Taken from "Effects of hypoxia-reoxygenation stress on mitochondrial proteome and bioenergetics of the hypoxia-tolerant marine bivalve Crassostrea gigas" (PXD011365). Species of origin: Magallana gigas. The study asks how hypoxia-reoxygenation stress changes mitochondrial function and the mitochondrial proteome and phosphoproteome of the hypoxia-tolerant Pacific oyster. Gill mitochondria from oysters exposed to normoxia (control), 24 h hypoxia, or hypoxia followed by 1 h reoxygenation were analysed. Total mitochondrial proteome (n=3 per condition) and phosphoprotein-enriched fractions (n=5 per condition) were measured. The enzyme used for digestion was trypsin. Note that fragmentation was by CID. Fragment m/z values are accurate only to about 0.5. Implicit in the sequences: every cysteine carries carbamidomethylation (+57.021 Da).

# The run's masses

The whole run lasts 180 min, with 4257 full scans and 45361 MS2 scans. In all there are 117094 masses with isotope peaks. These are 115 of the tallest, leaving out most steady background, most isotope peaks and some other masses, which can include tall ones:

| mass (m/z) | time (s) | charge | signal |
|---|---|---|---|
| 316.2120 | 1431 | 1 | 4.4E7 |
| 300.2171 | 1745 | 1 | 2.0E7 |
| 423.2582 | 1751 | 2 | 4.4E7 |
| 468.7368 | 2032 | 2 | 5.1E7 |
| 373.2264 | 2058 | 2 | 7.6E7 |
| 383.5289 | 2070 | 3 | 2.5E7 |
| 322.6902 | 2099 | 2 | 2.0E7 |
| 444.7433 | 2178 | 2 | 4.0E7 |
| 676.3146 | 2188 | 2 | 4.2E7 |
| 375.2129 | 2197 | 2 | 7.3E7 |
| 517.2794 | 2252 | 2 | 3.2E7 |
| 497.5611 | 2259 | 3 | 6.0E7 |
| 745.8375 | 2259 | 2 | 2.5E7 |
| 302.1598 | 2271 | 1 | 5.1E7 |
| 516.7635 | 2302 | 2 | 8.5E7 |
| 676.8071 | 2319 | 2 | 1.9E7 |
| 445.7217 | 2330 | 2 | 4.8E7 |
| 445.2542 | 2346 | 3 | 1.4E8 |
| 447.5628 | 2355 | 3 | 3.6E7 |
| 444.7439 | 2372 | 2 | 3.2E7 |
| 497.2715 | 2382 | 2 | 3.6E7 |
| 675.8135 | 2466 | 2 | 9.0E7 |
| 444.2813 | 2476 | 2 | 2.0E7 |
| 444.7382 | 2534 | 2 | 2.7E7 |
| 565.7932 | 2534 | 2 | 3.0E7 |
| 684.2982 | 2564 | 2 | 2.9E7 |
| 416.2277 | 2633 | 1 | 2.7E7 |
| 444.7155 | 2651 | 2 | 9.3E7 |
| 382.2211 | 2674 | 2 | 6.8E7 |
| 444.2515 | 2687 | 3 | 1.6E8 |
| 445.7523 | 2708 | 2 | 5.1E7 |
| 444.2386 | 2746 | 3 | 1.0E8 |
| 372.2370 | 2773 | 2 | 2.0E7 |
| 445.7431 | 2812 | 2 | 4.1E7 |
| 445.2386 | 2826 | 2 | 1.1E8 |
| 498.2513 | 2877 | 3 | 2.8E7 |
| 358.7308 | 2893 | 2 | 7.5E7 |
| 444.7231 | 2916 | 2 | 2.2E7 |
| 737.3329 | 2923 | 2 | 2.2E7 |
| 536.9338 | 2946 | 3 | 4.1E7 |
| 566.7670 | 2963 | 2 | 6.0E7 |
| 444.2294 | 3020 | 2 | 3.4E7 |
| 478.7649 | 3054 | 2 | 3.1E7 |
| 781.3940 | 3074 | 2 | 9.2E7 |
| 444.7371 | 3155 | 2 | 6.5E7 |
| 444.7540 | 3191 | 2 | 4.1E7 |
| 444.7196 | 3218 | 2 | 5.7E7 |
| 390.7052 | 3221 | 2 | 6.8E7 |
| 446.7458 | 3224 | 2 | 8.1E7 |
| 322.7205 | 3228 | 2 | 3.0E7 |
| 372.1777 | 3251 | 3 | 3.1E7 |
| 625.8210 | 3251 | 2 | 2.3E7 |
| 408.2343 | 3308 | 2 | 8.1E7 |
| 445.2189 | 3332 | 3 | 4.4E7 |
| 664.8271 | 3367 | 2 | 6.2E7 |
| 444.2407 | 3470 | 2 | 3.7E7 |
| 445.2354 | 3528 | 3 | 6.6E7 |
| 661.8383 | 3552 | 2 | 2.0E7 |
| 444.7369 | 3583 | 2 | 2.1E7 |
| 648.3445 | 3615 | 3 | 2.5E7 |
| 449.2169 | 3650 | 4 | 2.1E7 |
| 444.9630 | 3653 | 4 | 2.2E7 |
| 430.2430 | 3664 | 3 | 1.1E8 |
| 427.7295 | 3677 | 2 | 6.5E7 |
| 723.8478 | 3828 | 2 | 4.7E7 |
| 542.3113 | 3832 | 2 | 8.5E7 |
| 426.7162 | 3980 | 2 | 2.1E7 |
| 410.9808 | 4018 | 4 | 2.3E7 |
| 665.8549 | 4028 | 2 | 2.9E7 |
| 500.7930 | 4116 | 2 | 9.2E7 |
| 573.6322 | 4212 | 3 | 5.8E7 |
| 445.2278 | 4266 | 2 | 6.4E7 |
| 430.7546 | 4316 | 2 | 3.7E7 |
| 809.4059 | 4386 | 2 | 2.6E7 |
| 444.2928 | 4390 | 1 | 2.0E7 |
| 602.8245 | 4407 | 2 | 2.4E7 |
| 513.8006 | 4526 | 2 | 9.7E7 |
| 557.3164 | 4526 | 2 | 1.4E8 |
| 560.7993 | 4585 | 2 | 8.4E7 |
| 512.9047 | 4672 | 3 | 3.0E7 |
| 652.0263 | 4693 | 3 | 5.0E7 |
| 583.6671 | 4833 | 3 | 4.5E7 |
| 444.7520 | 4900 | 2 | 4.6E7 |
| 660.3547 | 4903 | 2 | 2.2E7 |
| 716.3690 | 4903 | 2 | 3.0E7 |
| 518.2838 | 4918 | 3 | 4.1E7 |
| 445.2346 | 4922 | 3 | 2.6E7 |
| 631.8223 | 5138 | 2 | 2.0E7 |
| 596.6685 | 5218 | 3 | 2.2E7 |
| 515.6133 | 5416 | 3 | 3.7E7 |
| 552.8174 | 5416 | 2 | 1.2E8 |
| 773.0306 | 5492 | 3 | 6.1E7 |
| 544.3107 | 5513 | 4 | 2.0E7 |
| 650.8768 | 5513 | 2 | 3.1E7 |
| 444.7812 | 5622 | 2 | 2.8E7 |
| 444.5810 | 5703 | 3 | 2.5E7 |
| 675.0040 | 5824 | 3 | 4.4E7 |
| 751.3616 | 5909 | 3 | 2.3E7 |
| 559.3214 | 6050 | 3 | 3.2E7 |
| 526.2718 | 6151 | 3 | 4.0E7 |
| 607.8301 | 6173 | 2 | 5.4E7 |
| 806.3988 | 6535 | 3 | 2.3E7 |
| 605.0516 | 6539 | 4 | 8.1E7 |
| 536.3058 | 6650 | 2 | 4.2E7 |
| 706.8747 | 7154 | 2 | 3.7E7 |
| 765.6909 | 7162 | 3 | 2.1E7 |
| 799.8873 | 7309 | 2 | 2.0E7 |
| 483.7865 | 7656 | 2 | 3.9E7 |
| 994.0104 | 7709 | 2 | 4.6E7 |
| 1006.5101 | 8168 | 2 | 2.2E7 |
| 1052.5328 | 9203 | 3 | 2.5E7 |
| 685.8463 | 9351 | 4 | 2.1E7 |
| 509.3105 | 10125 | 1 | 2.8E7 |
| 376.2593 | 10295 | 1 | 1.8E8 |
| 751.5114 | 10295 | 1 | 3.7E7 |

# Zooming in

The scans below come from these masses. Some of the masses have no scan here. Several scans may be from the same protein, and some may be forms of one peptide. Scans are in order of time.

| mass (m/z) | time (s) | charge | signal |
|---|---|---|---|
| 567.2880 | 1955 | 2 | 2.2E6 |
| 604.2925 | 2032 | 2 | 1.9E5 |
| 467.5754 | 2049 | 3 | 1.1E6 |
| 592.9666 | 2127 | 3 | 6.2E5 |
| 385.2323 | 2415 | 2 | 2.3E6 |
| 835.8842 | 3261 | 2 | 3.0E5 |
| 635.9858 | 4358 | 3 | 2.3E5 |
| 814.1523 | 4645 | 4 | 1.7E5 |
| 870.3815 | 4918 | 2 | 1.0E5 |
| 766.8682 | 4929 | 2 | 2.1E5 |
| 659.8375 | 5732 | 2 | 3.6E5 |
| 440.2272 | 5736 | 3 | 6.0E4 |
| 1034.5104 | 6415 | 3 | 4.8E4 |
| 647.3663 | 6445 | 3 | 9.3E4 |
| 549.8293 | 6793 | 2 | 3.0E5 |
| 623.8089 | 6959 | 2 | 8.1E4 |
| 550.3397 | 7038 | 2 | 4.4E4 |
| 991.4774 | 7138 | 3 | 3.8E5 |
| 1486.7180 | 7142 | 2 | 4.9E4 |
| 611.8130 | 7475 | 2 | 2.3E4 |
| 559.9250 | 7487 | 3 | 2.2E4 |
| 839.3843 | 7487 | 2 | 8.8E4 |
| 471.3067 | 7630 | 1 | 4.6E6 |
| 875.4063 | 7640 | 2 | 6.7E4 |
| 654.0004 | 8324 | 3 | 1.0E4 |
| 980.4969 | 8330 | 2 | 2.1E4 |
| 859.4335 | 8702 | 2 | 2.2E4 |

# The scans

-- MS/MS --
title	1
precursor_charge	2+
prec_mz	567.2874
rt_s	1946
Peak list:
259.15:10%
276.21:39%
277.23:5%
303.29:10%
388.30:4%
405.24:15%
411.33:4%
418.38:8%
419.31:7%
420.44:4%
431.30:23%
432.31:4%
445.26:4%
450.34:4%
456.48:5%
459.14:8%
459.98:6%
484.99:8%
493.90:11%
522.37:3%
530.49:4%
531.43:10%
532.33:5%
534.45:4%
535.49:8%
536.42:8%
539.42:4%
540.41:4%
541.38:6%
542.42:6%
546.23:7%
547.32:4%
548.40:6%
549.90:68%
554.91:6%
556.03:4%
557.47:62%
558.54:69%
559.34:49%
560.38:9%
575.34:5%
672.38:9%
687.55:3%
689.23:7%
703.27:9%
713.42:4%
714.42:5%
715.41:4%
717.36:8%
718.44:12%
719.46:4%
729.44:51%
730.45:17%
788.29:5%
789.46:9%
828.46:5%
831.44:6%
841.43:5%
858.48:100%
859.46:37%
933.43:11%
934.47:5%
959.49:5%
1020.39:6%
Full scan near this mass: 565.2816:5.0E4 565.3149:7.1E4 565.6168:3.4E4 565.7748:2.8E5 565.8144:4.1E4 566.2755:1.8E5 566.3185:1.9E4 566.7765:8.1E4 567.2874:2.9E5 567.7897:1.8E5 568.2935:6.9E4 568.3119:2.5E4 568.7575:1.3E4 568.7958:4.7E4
Call: FQEGLQQQR (prob. 0.99)
From: Guanine nucleotide-binding protein subunit gamma (CGI_10015431, K1QCN7, Magallana gigas)
Matched peaks:
ion	m/z
y2	303.29
y3	431.30
y4	559.34
y5	672.38
y6	729.44
y7	858.48
y8^2	493.90
b2	276.21
b3	405.24
b5	575.34
b6	703.27
b7	831.44
b8	959.49
y7-17	841.43
b2-17	259.15
b3-17	388.30
b4-17	445.26
precursor-18^2	558.54
y3 13C	432.31
y4 13C	560.38
y6 13C	730.45
y7 13C	859.46

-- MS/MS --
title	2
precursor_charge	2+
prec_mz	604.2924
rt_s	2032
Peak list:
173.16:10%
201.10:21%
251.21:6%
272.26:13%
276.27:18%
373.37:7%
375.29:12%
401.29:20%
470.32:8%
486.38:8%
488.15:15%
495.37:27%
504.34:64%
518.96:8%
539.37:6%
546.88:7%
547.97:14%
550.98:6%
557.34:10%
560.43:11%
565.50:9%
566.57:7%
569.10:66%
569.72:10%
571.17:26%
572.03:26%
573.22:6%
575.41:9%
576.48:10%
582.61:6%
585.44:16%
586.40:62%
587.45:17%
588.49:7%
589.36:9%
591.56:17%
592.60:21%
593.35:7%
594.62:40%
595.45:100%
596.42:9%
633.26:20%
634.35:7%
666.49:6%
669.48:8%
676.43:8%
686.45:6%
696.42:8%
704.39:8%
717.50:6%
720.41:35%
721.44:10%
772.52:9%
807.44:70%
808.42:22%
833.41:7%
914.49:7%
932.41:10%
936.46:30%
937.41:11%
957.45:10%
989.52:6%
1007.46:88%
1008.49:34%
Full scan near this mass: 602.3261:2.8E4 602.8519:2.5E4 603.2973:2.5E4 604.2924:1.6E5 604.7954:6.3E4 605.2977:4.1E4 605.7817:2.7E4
Call: SIAESSEEVTR (prob. 0.99)
From: Vinculin (CGI_10014632, K1P339, Magallana gigas)
Matched peaks:
ion	m/z
y2	276.27
y3	375.29
y4	504.34
y5	633.26
y6	720.41
y7	807.44
y8	936.46
y9	1007.46
b2	201.10
b3	272.26
b4	401.29
b5	488.15
b6	575.41
b7	704.39
b8	833.41
b9	932.41
y4-18	486.38
y9-18	989.52
b5-18	470.32
b6-18	557.34
b7-18	686.45
b9-18	914.49
a2	173.16
a4	373.37
a7	676.43
precursor-18^2	595.45
y5 13C	634.35
y6 13C	721.44
y7 13C	808.42
y8 13C	937.41
y9 13C	1008.49

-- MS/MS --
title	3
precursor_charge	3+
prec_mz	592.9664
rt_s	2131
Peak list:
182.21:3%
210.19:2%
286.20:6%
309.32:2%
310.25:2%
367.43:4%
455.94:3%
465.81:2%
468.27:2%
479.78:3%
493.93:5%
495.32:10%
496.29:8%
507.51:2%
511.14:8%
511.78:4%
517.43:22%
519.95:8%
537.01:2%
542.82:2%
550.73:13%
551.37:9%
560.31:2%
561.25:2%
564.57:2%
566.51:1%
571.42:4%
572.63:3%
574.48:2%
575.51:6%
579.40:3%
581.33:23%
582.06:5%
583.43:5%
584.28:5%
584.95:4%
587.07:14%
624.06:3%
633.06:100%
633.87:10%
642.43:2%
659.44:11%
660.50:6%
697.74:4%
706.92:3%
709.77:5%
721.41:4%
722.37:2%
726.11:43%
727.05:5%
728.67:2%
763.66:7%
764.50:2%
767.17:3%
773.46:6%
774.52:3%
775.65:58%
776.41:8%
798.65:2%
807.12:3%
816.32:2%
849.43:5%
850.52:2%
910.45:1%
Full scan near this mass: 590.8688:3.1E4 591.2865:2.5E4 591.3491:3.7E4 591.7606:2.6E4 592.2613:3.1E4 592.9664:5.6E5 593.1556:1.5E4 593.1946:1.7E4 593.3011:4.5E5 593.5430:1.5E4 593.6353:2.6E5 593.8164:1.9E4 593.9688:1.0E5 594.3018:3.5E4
Call: QVVGEPEQHNPTNISK (prob. 0.99)
From: RING-type domain-containing protein (A0A8W8L5W8, Magallana gigas)
Matched peaks:
ion	m/z
y6	659.44
y7	773.46
y8	910.45
y8^2	455.94
y9^2	519.95
y11^2	633.06
y13^2	726.11
y14^2	775.65
y14^3	517.43
b5-18	495.32
b10-18^2 or y15^3	550.73
precursor-18^3	587.07
y6 13C	660.50
y7 13C	774.52

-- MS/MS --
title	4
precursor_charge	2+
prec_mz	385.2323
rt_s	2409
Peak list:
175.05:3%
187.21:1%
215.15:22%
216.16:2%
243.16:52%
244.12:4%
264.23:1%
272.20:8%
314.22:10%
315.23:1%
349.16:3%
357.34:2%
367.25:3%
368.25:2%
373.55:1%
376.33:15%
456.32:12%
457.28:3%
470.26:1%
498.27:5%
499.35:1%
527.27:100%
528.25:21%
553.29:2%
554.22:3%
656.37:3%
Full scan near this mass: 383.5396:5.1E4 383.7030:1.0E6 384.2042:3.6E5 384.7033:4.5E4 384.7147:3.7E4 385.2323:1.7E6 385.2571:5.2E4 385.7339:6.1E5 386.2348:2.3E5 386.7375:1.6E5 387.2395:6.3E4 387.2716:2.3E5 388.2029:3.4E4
Call: LEAAIPR (prob. 0.99)
From: Guanine nucleotide-binding protein subunit gamma (CGI_10015431, K1QCN7, Magallana gigas)
Matched peaks:
ion	m/z
y1	175.05
y2	272.20
y4	456.32
y5	527.27
y6	656.37
b2	243.16
b3	314.22
b5	498.27
a2	215.15
precursor-18^2	376.33
y4 13C	457.28
b5 13C	499.35
y5 13C	528.25

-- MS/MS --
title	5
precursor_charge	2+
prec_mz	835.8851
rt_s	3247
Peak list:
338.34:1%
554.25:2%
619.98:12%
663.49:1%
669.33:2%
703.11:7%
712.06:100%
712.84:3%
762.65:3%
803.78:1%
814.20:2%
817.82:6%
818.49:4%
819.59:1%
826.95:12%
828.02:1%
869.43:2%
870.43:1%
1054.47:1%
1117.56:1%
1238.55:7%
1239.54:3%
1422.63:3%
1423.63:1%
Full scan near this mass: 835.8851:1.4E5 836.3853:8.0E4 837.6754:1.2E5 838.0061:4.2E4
Call: FTPSPSGQTVDSEYR (prob. 0.99)
From: Uncharacterized protein (A0A8W8N1S0, Magallana gigas)
Matched peaks:
ion	m/z
y4	554.25
y5	669.33
y11	1238.55
y11^2	619.98
y13	1422.63
y13^2	712.06
y14^2	762.65
b11	1117.56
y13-18^2	703.11
precursor-18^2	826.95
y11 13C	1239.54
y13 13C	1423.63

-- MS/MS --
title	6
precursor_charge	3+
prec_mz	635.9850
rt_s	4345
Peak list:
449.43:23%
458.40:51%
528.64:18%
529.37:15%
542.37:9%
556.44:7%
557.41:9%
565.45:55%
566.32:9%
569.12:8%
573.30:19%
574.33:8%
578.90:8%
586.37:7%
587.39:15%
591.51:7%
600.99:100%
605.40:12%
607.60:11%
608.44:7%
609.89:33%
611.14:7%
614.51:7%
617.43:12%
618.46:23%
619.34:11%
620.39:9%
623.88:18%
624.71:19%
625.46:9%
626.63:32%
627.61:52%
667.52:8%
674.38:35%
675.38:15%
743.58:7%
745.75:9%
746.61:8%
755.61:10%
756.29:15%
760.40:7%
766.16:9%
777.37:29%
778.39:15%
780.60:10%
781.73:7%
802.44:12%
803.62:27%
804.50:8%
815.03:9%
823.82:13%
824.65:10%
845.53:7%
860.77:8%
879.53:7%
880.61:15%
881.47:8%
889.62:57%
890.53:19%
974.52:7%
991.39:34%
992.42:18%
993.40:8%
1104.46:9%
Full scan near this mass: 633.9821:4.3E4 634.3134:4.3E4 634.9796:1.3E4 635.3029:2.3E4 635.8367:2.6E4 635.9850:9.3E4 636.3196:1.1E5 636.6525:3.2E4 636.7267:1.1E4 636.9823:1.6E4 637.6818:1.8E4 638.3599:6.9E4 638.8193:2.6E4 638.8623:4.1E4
Call: KGN[+0.9840]DFVDVDLKTPEAEK (prob. 0.95)
From: Uncharacterized protein (A0A8W8N1S0, Magallana gigas)
Matched peaks:
ion	m/z
y5	573.30
y6	674.38
y7	802.44
y8^2	458.40
y10^2	565.45
y14^2	803.62
y16^2	889.62
b7	777.37
b9	991.39
b10	1104.46
b12^2	667.52
b14^2	780.60
b7-17	760.40
b9-17	974.52
b16^2 or y16-18^2	880.61
y5 13C	574.33
y6 13C	675.38
b7 13C	778.39
b9 13C	992.42

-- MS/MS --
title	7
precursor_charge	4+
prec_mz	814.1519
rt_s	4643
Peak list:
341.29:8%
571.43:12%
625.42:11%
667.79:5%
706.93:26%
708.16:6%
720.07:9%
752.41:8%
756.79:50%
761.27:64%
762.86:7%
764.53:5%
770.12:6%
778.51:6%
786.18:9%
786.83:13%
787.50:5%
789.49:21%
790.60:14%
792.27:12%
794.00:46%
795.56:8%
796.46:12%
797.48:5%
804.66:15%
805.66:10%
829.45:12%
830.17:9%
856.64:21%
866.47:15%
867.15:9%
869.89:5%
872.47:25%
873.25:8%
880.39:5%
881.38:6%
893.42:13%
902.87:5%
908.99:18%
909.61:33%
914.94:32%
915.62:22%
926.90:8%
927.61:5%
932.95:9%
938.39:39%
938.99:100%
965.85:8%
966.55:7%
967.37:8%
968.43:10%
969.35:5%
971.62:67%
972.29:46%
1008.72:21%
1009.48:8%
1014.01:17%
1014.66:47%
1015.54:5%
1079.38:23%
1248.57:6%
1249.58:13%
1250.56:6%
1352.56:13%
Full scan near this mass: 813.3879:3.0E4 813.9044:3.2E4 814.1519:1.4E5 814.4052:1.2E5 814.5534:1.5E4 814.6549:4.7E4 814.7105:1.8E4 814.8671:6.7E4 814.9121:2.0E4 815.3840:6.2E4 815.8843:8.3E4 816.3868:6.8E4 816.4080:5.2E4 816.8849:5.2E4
Call: VLQVAQQEAENSEDPKYVDHVNQAASNLR as its M+1 isotope (prob. 0.45); alternatively VLQVAQQEAEN[+0.9840]SEDPKYVDHVNQAASNLR (prob. 0.15); alternatively VLQVAQ[+0.9840]QEAENSEDPKYVDHVNQAASNLR (prob. 0.05); alternatively VLQVAQQ[+0.9840]EAENSEDPKYVDHVNQAASNLR (prob. 0.05)
From: Vinculin (CGI_10014632, K1P339, Magallana gigas), if the peptide is right
Matched peaks (first sequence):
ion	m/z
y9	972.29
y15^2	856.64
y15^3	571.43
y19^3	720.07
y22^3	829.45
y23^3	872.47
y24^3	914.94
y25^3	938.39
y26^3	971.62
b3	341.29
b9	967.37
b20^3	761.27

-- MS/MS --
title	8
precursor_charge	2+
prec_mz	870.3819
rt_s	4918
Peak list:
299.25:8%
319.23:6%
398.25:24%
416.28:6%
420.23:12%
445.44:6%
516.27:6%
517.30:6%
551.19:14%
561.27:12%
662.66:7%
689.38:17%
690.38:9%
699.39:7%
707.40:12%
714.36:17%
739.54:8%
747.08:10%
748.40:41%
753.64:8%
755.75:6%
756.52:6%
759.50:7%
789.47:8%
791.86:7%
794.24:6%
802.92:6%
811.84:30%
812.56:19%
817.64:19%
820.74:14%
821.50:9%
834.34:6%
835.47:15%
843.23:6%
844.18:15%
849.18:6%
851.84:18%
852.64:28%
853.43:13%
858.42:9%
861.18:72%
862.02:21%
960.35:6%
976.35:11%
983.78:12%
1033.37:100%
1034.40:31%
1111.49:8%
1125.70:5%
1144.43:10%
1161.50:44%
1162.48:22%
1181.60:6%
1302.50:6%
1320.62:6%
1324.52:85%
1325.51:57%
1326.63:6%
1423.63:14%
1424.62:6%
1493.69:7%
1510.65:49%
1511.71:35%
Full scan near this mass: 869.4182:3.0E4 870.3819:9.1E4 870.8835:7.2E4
Call: TQSVYQGDFYMTGDK (prob. 0.99)
From: medium-chain acyl-CoA ligase (A0A8W8JF63, Magallana gigas)
Matched peaks:
ion	m/z
y3	319.23
y4	420.23
y5	551.19
y6	714.36
y8	976.35
y9	1033.37
y10	1161.50
y11	1324.52
y12	1423.63
y13	1510.65
y13^2	755.75
b4	416.28
b6	707.40
b11	1320.62
y7-18	843.23
y10-17	1144.43
y13-17	1493.69
b3-18	299.25
b4-18	398.25
b5-18	561.27
b6-18	689.38
b11-18	1302.50
y9 13C	1034.40
y10 13C	1162.48
y11 13C	1325.51
y12 13C	1424.62
y13 13C	1511.71

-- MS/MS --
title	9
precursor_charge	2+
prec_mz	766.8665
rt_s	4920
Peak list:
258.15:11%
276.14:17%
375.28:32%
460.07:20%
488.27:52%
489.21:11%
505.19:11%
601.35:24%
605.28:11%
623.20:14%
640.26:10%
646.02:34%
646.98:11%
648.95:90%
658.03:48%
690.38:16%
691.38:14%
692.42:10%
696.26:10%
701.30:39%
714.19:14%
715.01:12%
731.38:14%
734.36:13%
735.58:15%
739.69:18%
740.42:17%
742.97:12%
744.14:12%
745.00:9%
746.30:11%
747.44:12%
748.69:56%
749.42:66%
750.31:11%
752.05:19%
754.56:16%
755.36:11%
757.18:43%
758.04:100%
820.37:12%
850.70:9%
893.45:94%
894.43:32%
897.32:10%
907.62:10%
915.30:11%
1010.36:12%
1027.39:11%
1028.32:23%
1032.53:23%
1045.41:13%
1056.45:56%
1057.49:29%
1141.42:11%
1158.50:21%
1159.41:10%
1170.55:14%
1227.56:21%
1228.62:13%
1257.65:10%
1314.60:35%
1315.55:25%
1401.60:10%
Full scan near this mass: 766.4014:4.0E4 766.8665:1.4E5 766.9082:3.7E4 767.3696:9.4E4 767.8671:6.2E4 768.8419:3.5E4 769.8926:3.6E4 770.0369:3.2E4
Call: MSSGNYEYIIVEK (prob. 0.99)
From: Enoyl-CoA hydratase, mitochondrial (A0A8W8ICD2, Magallana gigas)
Matched peaks:
ion	m/z
y2	276.14
y3	375.28
y4	488.27
y5	601.35
y7	893.45
y8	1056.45
y9	1170.55
y10	1227.56
y11	1314.60
y11^2	658.03
y12	1401.60
y12^2	701.30
b6	640.26
b9	1045.41
b10	1158.50
b11	1257.65
y2-18	258.15
y6-17	747.44
y11-18^2	648.95
b5-17	460.07
b6-17	623.20
b8-17	915.30
b9-18	1027.39
b9-17	1028.32
b10-17	1141.42
precursor-18^2	758.04
y4 13C	489.21
y7 13C	894.43
y8 13C	1057.49
b10 13C	1159.41
y10 13C	1228.62
y11 13C	1315.55

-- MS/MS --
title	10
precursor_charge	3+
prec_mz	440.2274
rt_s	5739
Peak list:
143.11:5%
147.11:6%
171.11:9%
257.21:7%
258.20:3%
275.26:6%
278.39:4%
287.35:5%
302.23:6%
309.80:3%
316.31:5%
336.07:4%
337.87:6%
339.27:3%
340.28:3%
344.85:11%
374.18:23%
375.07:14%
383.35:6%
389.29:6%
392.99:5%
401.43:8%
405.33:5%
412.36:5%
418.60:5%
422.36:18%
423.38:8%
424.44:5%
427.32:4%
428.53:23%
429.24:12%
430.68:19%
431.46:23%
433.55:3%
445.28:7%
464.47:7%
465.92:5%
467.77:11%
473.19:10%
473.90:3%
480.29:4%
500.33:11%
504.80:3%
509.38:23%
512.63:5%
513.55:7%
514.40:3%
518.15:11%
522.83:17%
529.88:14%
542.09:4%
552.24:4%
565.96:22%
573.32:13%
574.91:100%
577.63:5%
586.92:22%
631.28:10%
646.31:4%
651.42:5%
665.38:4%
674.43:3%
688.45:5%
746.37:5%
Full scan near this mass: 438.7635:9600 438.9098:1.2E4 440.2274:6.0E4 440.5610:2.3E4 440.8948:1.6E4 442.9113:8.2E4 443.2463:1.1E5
Call: GLMSELDQAVQK (prob. 0.99)
From: Enoyl-CoA hydratase, mitochondrial (A0A8W8ICD2, Magallana gigas)
Matched peaks:
ion	m/z
y1	147.11
y3	374.18
y4	445.28
y5	573.32
y6^2	344.85
y9^2	509.38
y10^2	574.91
b2	171.11
b3	302.23
b4	389.29
b5	518.15
b7	746.37
b9^2	473.19
b10^2	522.83
b11^2	586.92
y10-18^2	565.96
a2	143.11
y9-18^2 or b5-18	500.33
b6 or y11^2	631.28

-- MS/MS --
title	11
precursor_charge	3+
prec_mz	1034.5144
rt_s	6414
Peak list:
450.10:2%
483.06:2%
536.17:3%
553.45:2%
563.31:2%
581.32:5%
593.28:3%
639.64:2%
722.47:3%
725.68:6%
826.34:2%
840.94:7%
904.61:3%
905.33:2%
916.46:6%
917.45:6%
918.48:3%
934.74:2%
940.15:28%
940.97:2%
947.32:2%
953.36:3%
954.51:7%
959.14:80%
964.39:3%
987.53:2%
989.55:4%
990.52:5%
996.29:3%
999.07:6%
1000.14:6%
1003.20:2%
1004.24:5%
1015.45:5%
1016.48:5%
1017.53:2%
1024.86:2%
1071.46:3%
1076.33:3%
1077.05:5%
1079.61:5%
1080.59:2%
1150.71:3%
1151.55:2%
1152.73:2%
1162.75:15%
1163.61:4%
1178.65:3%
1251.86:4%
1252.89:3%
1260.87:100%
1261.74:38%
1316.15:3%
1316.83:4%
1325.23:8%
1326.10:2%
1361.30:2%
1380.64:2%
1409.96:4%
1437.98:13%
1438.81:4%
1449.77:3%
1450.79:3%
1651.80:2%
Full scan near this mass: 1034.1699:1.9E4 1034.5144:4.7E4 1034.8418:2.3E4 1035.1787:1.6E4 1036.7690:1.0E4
Call: LLGPAEPVGDSSGLGVSDGDVVDLEEGSSSKK as its M+1 isotope (prob. 0.99)
From: Uncharacterized protein (A0A8W8N1S0, Magallana gigas)
Matched peaks:
ion	m/z
y5	536.17
y6	593.28
y7	722.47
y9	964.39
y10	1079.61
y11	1178.65
y18^2	904.61
y20^2	989.55
y24^2	1162.75
y26^2	1260.87
y27^2	1325.23
y29^3	940.15
y30^2	1437.98
y30^3	959.14
b6	581.32
b6-18	563.31
y10 13C	1080.59

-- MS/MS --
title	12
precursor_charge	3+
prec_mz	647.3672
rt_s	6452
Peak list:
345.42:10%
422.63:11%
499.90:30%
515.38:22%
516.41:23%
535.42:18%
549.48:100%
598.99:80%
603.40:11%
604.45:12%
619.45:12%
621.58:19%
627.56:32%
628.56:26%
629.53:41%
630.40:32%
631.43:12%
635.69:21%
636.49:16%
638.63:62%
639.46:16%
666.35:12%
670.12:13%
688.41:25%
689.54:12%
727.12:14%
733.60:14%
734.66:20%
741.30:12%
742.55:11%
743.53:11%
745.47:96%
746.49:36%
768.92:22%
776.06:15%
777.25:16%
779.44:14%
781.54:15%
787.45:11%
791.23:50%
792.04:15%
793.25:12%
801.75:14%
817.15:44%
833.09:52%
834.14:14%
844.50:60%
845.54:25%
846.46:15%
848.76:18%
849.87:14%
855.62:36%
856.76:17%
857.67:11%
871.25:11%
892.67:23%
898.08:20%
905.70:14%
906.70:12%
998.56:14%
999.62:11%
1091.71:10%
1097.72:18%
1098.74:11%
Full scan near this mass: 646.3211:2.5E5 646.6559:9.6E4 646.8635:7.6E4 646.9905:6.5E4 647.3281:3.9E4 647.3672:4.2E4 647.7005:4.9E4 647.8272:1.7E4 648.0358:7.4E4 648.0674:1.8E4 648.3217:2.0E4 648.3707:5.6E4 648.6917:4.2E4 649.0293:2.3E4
Call: unknown

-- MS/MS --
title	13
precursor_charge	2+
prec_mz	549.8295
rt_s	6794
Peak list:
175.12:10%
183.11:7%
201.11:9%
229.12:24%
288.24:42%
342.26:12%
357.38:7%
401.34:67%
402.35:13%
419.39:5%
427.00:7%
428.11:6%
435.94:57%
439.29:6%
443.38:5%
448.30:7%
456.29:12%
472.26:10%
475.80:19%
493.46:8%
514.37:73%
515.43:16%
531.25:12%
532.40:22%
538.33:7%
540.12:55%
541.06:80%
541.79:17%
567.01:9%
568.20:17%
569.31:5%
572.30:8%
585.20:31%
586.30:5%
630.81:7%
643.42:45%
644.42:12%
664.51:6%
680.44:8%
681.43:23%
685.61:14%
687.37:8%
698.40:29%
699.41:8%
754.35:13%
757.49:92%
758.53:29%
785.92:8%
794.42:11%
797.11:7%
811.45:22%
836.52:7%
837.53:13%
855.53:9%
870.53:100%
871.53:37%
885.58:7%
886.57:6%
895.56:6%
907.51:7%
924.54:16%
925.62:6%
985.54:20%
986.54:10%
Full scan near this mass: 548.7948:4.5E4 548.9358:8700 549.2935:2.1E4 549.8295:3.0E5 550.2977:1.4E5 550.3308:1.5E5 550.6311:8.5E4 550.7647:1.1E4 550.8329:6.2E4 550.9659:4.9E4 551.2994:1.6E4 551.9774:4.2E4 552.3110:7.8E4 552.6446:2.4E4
Call: IDINEIILR (prob. 0.99)
From: Cytochrome P450 1A1 (CGI_10005590, K1QTS3, Magallana gigas)
Matched peaks:
ion	m/z
y1	175.12
y2	288.24
y3	401.34
y4	514.37
y5	643.42
y6	757.49
y7	870.53
y7^2	435.94
y8	985.54
y8^2	493.46
b2	229.12
b3	342.26
b4	456.29
b5	585.20
b6	698.40
b7	811.45
b8	924.54
b4-17	439.29
b5-17	568.20
b6-18	680.44
b6-17	681.43
b7-17	794.42
b8-17	907.51
a2	201.11
precursor-18^2	541.06
y3 13C	402.35
y4 13C	515.43
b5-17 13C	569.31
b5 13C	586.30
y5 13C	644.42
b6 13C	699.41
y6 13C	758.53
y7 13C	871.53
b8 13C	925.62
y8 13C	986.54

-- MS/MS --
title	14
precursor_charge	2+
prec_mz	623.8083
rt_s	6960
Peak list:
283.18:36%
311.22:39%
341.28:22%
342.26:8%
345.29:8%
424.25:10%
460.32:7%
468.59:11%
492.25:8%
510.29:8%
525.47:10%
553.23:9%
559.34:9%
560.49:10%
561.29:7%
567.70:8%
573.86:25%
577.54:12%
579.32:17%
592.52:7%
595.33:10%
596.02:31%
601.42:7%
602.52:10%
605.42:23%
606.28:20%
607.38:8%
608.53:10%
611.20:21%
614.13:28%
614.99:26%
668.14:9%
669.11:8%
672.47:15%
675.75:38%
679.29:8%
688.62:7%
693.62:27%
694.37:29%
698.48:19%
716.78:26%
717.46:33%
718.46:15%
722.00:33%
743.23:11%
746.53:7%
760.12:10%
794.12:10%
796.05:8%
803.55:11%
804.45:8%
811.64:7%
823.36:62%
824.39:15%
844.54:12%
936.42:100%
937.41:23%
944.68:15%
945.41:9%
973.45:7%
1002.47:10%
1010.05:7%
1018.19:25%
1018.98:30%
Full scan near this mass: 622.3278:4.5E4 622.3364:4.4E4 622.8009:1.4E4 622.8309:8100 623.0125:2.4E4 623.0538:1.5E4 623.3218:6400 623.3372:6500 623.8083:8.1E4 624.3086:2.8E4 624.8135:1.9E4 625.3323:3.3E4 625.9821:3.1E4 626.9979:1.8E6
Call: YFIEDSFGLR (prob. 0.99)
From: palmitoyl-CoA hydrolase (A0A8W8KZY9, Magallana gigas)
Matched peaks:
ion	m/z
y3	345.29
y4	492.25
y5	579.32
y6	694.37
y7	823.36
y8	936.42
b2	311.22
b3	424.25
b4	553.23
a2	283.18
y7 13C	824.39
y8 13C	937.41

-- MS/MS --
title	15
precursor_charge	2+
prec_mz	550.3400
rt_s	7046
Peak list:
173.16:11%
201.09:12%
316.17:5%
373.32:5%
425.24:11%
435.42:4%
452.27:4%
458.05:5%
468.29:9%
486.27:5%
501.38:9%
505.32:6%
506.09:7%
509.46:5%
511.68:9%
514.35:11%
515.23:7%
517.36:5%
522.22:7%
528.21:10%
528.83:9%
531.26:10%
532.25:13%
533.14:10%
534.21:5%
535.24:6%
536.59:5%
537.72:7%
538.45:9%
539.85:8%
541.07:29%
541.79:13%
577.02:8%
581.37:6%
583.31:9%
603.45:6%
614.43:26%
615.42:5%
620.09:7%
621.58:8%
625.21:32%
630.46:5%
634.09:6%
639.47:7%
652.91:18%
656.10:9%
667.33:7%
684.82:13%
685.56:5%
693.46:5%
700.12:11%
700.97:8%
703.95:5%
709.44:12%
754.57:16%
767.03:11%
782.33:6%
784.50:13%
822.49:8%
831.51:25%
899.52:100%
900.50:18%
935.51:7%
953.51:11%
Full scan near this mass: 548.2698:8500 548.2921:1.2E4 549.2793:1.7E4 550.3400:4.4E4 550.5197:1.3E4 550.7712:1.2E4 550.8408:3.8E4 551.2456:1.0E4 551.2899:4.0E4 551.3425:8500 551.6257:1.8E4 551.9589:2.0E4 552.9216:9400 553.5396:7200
Call: TVDGILQLIK (prob. 0.99)
From: Cullin-4B (CGI_10007230, K1PXH6, Magallana gigas)
Matched peaks:
ion	m/z
y3	373.32
y4	501.38
y5	614.43
y7	784.50
y8	899.52
b2	201.09
b3	316.17
b5	486.27
b9	953.51
b5-18	468.29
b6-18	581.37
b8-18	822.49
b9-18	935.51
a2	173.16
b7-18 or y6-18	709.44
y5 13C	615.42
y8 13C	900.50

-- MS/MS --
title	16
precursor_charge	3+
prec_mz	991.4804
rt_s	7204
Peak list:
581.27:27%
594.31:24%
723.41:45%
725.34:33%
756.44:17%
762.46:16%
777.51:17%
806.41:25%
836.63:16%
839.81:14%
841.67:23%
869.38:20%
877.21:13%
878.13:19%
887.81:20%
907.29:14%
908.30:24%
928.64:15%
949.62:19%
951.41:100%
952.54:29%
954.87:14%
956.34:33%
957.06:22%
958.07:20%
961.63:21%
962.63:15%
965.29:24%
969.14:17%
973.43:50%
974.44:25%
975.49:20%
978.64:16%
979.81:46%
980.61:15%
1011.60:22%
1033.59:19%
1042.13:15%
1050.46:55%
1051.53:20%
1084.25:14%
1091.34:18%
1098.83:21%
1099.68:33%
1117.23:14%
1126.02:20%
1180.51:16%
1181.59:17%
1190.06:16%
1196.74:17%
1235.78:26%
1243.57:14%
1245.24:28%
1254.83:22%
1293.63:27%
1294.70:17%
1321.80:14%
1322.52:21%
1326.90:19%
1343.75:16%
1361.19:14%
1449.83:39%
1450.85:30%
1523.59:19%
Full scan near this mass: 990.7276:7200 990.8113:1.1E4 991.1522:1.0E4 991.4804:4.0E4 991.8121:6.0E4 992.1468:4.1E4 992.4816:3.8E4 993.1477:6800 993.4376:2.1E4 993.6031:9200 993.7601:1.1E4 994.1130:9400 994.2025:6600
Call: LLGPAEPVGDSSGLGVSDGDVVDLEEGSSSK (prob. 0.90)
From: Uncharacterized protein (A0A8W8N1S0, Magallana gigas)
Matched peaks:
ion	m/z
y6	594.31
y7	723.41
y9	951.41
y10	1050.46
y15	1523.59
y15^2	762.46
y20^2	969.14
y23^2	1098.83
y25^2	1196.74
b6	581.27
b8	777.51
b10	949.62
b13	1180.51
b14	1293.63
b16	1449.83
b16^2	725.34
b22^2	1011.60
b24^2	1126.02
b25^2	1190.06
b26^2	1254.83
b28^2	1326.90
b29-18^2	1361.19
y9 13C	952.54
y10 13C	1051.53
b14 13C	1294.70
b16 13C	1450.85

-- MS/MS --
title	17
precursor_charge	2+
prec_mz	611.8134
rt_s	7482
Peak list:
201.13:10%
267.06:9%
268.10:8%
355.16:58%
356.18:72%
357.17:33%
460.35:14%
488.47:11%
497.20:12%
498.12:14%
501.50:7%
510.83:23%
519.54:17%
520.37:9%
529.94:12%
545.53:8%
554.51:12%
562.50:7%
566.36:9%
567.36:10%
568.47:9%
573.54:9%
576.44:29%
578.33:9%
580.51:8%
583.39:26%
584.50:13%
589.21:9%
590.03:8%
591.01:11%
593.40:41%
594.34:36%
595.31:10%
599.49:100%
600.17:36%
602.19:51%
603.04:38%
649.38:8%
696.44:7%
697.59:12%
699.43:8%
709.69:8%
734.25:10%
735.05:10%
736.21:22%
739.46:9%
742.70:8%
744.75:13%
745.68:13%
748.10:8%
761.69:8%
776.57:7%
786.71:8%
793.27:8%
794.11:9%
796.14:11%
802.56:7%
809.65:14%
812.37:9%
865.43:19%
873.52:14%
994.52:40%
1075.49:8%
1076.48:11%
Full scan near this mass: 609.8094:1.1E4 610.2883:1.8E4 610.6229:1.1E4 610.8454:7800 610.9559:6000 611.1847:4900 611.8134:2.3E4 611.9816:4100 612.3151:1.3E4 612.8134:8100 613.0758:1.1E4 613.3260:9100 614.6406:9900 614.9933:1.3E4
Call: DIEEEFSILK (prob. 0.99)
From: Apolipophorin (CGI_10006238, K1PFG1, Magallana gigas)
Matched peaks:
ion	m/z
y4	460.35
y7	865.43
y8	994.52
y9^2	554.51
b9	1076.48
y3-18	355.16
y9-18^2	545.53
a2	201.13

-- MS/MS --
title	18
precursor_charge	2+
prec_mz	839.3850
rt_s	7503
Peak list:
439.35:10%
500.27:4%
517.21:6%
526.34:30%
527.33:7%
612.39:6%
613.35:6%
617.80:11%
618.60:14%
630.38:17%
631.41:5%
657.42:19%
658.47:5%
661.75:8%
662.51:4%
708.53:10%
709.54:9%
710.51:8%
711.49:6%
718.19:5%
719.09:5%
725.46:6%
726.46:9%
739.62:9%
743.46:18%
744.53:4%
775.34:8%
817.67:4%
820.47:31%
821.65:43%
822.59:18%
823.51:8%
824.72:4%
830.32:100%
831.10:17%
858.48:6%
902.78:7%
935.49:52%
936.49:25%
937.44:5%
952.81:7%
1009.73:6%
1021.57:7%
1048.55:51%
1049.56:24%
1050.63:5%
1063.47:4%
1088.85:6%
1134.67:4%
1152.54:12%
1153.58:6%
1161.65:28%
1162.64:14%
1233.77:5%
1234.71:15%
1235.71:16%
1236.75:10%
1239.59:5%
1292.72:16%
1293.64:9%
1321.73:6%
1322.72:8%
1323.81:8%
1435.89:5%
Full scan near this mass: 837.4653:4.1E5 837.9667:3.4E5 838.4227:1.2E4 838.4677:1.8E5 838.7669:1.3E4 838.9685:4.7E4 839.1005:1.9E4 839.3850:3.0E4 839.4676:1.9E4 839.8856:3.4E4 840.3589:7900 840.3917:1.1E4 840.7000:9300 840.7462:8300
Call: AEGQMLLDYMSTYR (prob. 0.99)
From: RING-type domain-containing protein (A0A8W8L5W8, Magallana gigas)
Matched peaks:
ion	m/z
y3	439.35
y4	526.34
y5	657.42
y6	820.47
y7	935.49
y8	1048.55
y9	1161.65
y10	1292.72
y12^2	739.62
b5	517.21
b6	630.38
b7	743.46
b8	858.48
b9	1021.57
b10	1152.54
b11	1239.59
b5-17	500.27
b6-18	612.39
b6-17	613.35
b7-18	725.46
b7-17	726.46
b10-18	1134.67
b12-18	1322.72
precursor-18^2	830.32
y4 13C	527.33
b6 13C	631.41
y5 13C	658.47
b7 13C	744.53
y7 13C	936.49
y8 13C	1049.56
b10 13C	1153.58
y9 13C	1162.64
y10 13C	1293.64

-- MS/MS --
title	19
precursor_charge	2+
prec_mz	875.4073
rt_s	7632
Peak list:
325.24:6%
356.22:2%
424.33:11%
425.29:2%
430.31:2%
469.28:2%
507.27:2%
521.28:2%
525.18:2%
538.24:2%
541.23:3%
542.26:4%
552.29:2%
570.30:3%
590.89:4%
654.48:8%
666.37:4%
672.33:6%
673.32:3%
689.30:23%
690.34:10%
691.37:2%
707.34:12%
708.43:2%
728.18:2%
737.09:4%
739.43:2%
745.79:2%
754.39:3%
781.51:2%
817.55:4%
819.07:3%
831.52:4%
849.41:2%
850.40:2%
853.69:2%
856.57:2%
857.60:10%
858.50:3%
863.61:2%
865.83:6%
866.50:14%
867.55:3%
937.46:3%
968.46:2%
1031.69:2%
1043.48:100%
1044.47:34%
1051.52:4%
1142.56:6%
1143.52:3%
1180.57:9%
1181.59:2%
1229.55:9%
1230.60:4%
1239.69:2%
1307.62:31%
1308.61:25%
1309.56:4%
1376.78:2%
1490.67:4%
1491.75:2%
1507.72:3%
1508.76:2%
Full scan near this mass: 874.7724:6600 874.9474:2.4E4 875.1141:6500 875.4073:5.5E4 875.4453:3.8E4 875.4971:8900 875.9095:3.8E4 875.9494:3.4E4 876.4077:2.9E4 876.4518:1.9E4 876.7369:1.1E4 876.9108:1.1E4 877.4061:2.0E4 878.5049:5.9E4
Call: MQNFSVPEYFNFAR (prob. 0.99)
From: medium-chain acyl-CoA ligase (A0A8W8JF63, Magallana gigas)
Matched peaks:
ion	m/z
y4	507.27
y8	1043.48
y9	1142.56
y10	1229.55
y11	1376.78
y12	1490.67
y12^2	745.79
b4	521.28
b6	707.34
b3-18	356.22
b6-18	689.30
precursor-18^2	866.50
b6 13C	708.43
y8 13C	1044.47
y9 13C	1143.52
y10 13C	1230.60
y12 13C	1491.75

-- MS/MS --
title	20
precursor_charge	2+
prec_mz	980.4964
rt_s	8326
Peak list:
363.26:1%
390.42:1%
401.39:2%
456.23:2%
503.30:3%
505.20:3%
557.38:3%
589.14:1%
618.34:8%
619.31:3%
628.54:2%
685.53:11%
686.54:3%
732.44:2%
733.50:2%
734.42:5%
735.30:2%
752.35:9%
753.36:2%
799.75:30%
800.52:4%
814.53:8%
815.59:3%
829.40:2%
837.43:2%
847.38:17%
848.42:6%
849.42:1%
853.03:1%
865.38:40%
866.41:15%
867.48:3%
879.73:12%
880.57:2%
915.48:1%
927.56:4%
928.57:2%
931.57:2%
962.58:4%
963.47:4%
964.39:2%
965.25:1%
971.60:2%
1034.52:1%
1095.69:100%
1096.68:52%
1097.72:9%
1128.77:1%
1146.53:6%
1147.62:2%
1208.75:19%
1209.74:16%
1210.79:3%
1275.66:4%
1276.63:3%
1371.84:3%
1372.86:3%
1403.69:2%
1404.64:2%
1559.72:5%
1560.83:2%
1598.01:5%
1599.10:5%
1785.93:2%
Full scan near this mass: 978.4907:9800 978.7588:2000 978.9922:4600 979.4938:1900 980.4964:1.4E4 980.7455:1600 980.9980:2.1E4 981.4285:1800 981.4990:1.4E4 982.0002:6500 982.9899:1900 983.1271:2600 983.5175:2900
Call: DSCPQ[+0.9840]YLPALEGAGVLIR (prob. 0.95)
From: Thioredoxin domain-containing protein (A0A8W8P7F8, Magallana gigas)
Matched peaks:
ion	m/z
y3	401.39
y5	557.38
y6	628.54
y7	685.53
y8	814.53
y9	927.56
y11	1095.69
y12	1208.75
y13	1371.84
y15	1598.01
y15^2	799.75
y16^2	879.73
b6	752.35
b7	865.38
b8	962.58
b10	1146.53
b11	1275.66
b13	1403.69
b15	1559.72
b17	1785.93
b6-18	734.42
b7-18	847.38
a7	837.43
b6 13C	753.36
y8 13C	815.59
b7 13C	866.41
y9 13C	928.57
y11 13C	1096.68
b10 13C	1147.62
y12 13C	1209.74
b11 13C	1276.63
y13 13C	1372.86
b13 13C	1404.64
b15 13C	1560.83
y15 13C	1599.10

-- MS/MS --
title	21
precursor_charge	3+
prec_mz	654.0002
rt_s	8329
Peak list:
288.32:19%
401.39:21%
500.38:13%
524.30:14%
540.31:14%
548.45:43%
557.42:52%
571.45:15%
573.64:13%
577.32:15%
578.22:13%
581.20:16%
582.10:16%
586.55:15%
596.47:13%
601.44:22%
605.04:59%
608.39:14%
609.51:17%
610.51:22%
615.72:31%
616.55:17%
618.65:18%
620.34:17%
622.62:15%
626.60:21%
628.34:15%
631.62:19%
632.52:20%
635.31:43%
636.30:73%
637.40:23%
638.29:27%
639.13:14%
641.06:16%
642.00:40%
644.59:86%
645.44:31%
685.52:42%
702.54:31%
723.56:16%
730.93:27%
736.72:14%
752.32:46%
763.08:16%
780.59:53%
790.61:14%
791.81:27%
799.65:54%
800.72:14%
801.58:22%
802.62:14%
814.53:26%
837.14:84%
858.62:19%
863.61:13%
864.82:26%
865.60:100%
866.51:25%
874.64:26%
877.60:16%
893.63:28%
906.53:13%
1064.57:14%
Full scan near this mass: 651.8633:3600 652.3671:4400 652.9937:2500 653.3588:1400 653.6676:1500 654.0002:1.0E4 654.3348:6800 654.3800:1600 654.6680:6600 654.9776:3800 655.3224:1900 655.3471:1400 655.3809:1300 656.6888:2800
The same neutral mass as scan 20, in a different charge state and at about the same time. Shared peaks include scan 20's b6, y3, y5, y6, y7, y8 and y15^2.
Call: DSCPQ[+0.9840]YLPALEGAGVLIR (prob. 0.95)
From: Thioredoxin domain-containing protein (A0A8W8P7F8, Magallana gigas)
Matched peaks:
ion	m/z
y2	288.32
y3	401.39
y4	500.38
y5	557.42
y6	628.34
y7	685.52
y8	814.53
y11^2	548.45
y12^2	605.04
y15^2	799.65
b6	752.32
b11^2	638.29
b13^2	702.54
b14^2	730.93
b15^2	780.59
b16^2	837.14
b17^2	893.63

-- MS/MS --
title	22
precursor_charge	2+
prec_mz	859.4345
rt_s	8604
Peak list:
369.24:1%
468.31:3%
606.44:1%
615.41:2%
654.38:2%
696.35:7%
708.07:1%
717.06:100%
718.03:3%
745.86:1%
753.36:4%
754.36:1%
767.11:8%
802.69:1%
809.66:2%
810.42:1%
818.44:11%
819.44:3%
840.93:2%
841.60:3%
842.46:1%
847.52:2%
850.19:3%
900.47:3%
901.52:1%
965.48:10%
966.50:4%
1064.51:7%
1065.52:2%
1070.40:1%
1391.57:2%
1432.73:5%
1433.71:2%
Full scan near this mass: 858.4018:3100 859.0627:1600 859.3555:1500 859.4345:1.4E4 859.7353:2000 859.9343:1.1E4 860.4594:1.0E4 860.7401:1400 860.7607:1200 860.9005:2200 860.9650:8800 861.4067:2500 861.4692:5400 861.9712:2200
Call: VWPGDVVFPDFTNPK (prob. 0.90)
From: Lysosomal alpha-glucosidase (CGI_10009967, K1PC20, Magallana gigas)
Matched peaks:
ion	m/z
y7	818.44
y8	965.48
y9	1064.51
y13	1432.73
y13^2	717.06
b6	654.38
b7	753.36
b8	900.47
b7 13C	754.36
y7 13C	819.44
b8 13C	901.52
y8 13C	966.50
y9 13C	1065.52
y13 13C	1433.71

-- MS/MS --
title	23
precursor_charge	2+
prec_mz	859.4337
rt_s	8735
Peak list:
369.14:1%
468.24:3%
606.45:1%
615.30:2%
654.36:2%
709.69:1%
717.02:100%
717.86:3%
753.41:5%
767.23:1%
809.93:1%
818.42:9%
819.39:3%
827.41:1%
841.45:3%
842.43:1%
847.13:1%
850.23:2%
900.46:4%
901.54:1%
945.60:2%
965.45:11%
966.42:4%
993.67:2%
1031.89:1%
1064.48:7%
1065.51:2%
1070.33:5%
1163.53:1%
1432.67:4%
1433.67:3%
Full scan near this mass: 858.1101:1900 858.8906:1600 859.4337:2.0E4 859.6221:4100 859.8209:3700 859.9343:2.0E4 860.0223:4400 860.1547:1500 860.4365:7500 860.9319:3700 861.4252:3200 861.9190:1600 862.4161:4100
Same precursor as scan 22, but 2 min later. The peaks in common include that scan's b6, b7, b8, y7, y8, y9, y13 and y13^2.
Call: VWPGDVVFPDFTNPK (prob. 0.99)
From: Lysosomal alpha-glucosidase (CGI_10009967, K1PC20, Magallana gigas)
Matched peaks:
ion	m/z
y7	818.42
y8	965.45
y9	1064.48
y13	1432.67
y13^2	717.02
b6	654.36
b7	753.41
b8	900.46
y7 13C	819.39
b8 13C	901.54
y8 13C	966.42
y9 13C	1065.51
y13 13C	1433.67

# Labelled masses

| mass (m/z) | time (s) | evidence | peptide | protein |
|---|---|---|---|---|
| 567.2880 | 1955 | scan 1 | FQEGLQQQR | Guanine nucleotide-binding protein subunit gamma (K1QCN7) |
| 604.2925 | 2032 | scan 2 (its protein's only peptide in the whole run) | SIAESSEEVTR | Vinculin (K1P339) (rests on one peptide) |
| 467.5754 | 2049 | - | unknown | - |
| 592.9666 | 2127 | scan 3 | QVVGEPEQHNPTNISK | RING-type domain-containing protein (A0A8W8L5W8) |
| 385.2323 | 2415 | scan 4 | LEAAIPR | Guanine nucleotide-binding protein subunit gamma (K1QCN7) |
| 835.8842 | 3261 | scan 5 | FTPSPSGQTVDSEYR | Uncharacterized protein (A0A8W8N1S0) |
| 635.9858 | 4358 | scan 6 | KGN[+0.9840]DFVDVDLKTPEAEK | Uncharacterized protein (A0A8W8N1S0) |
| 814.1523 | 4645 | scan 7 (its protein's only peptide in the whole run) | VLQVAQQEAENSEDPKYVDHVNQAASNLR as its M+1 isotope (only a guess) | Vinculin (K1P339), if the peptide is right (rests on one peptide) |
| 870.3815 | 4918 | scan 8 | TQSVYQGDFYMTGDK | medium-chain acyl-CoA ligase (A0A8W8JF63) |
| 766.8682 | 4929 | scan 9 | MSSGNYEYIIVEK | Enoyl-CoA hydratase, mitochondrial (A0A8W8ICD2) |
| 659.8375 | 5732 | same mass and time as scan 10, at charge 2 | GLMSELDQAVQK | Enoyl-CoA hydratase, mitochondrial (A0A8W8ICD2) |
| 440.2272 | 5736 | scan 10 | GLMSELDQAVQK | Enoyl-CoA hydratase, mitochondrial (A0A8W8ICD2) |
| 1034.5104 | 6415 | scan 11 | LLGPAEPVGDSSGLGVSDGDVVDLEEGSSSKK as its M+1 isotope | Uncharacterized protein (A0A8W8N1S0) |
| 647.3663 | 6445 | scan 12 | unknown | - |
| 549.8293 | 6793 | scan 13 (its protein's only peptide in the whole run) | IDINEIILR | Cytochrome P450 1A1 (K1QTS3) (rests on one peptide) |
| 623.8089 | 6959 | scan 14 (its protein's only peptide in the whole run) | YFIEDSFGLR | palmitoyl-CoA hydrolase (A0A8W8KZY9) (rests on one peptide) |
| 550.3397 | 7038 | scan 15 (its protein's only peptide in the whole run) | TVDGILQLIK | Cullin-4B (K1PXH6) (rests on one peptide) |
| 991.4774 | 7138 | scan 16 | LLGPAEPVGDSSGLGVSDGDVVDLEEGSSSK | Uncharacterized protein (A0A8W8N1S0) |
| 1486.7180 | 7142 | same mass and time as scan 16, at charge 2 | LLGPAEPVGDSSGLGVSDGDVVDLEEGSSSK | Uncharacterized protein (A0A8W8N1S0) |
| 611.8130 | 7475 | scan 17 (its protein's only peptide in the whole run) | DIEEEFSILK | Apolipophorin (K1PFG1) (rests on one peptide) |
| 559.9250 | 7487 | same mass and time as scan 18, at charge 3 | AEGQMLLDYMSTYR | RING-type domain-containing protein (A0A8W8L5W8) |
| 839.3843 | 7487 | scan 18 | AEGQMLLDYMSTYR | RING-type domain-containing protein (A0A8W8L5W8) |
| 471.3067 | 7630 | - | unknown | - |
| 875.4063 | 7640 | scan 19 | MQNFSVPEYFNFAR | medium-chain acyl-CoA ligase (A0A8W8JF63) |
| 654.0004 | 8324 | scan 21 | DSCPQ[+0.9840]YLPALEGAGVLIR | Thioredoxin domain-containing protein (A0A8W8P7F8) |
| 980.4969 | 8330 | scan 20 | DSCPQ[+0.9840]YLPALEGAGVLIR | Thioredoxin domain-containing protein (A0A8W8P7F8) |
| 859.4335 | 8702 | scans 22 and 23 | VWPGDVVFPDFTNPK | Lysosomal alpha-glucosidase (K1PC20) |

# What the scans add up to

- Scans 1 and 4: 2 peptides of Guanine nucleotide-binding protein subunit gamma (CGI_10015431, K1QCN7, Magallana gigas). These scans cover residues 4-12 and 20-26 of its 70 residues.
- Scans 3 and 18: 2 peptides of RING-type domain-containing protein (A0A8W8L5W8, Magallana gigas). These scans cover residues 185-198 and 211-226 of its 464 residues.
- Scans 5, 6, 11 and 16: 4 peptides of Uncharacterized protein (A0A8W8N1S0, Magallana gigas). These scans cover residues 110-124, 261-292 and 328-344 of its 354 residues.
- Scans 8 and 19: 2 peptides of medium-chain acyl-CoA ligase (A0A8W8JF63, Magallana gigas). These scans cover residues 79-92 and 481-495 of its 619 residues.
- Scans 9 and 10: 2 peptides of Enoyl-CoA hydratase, mitochondrial (A0A8W8ICD2, Magallana gigas). These scans cover residues 34-46 and 70-81 of its 296 residues.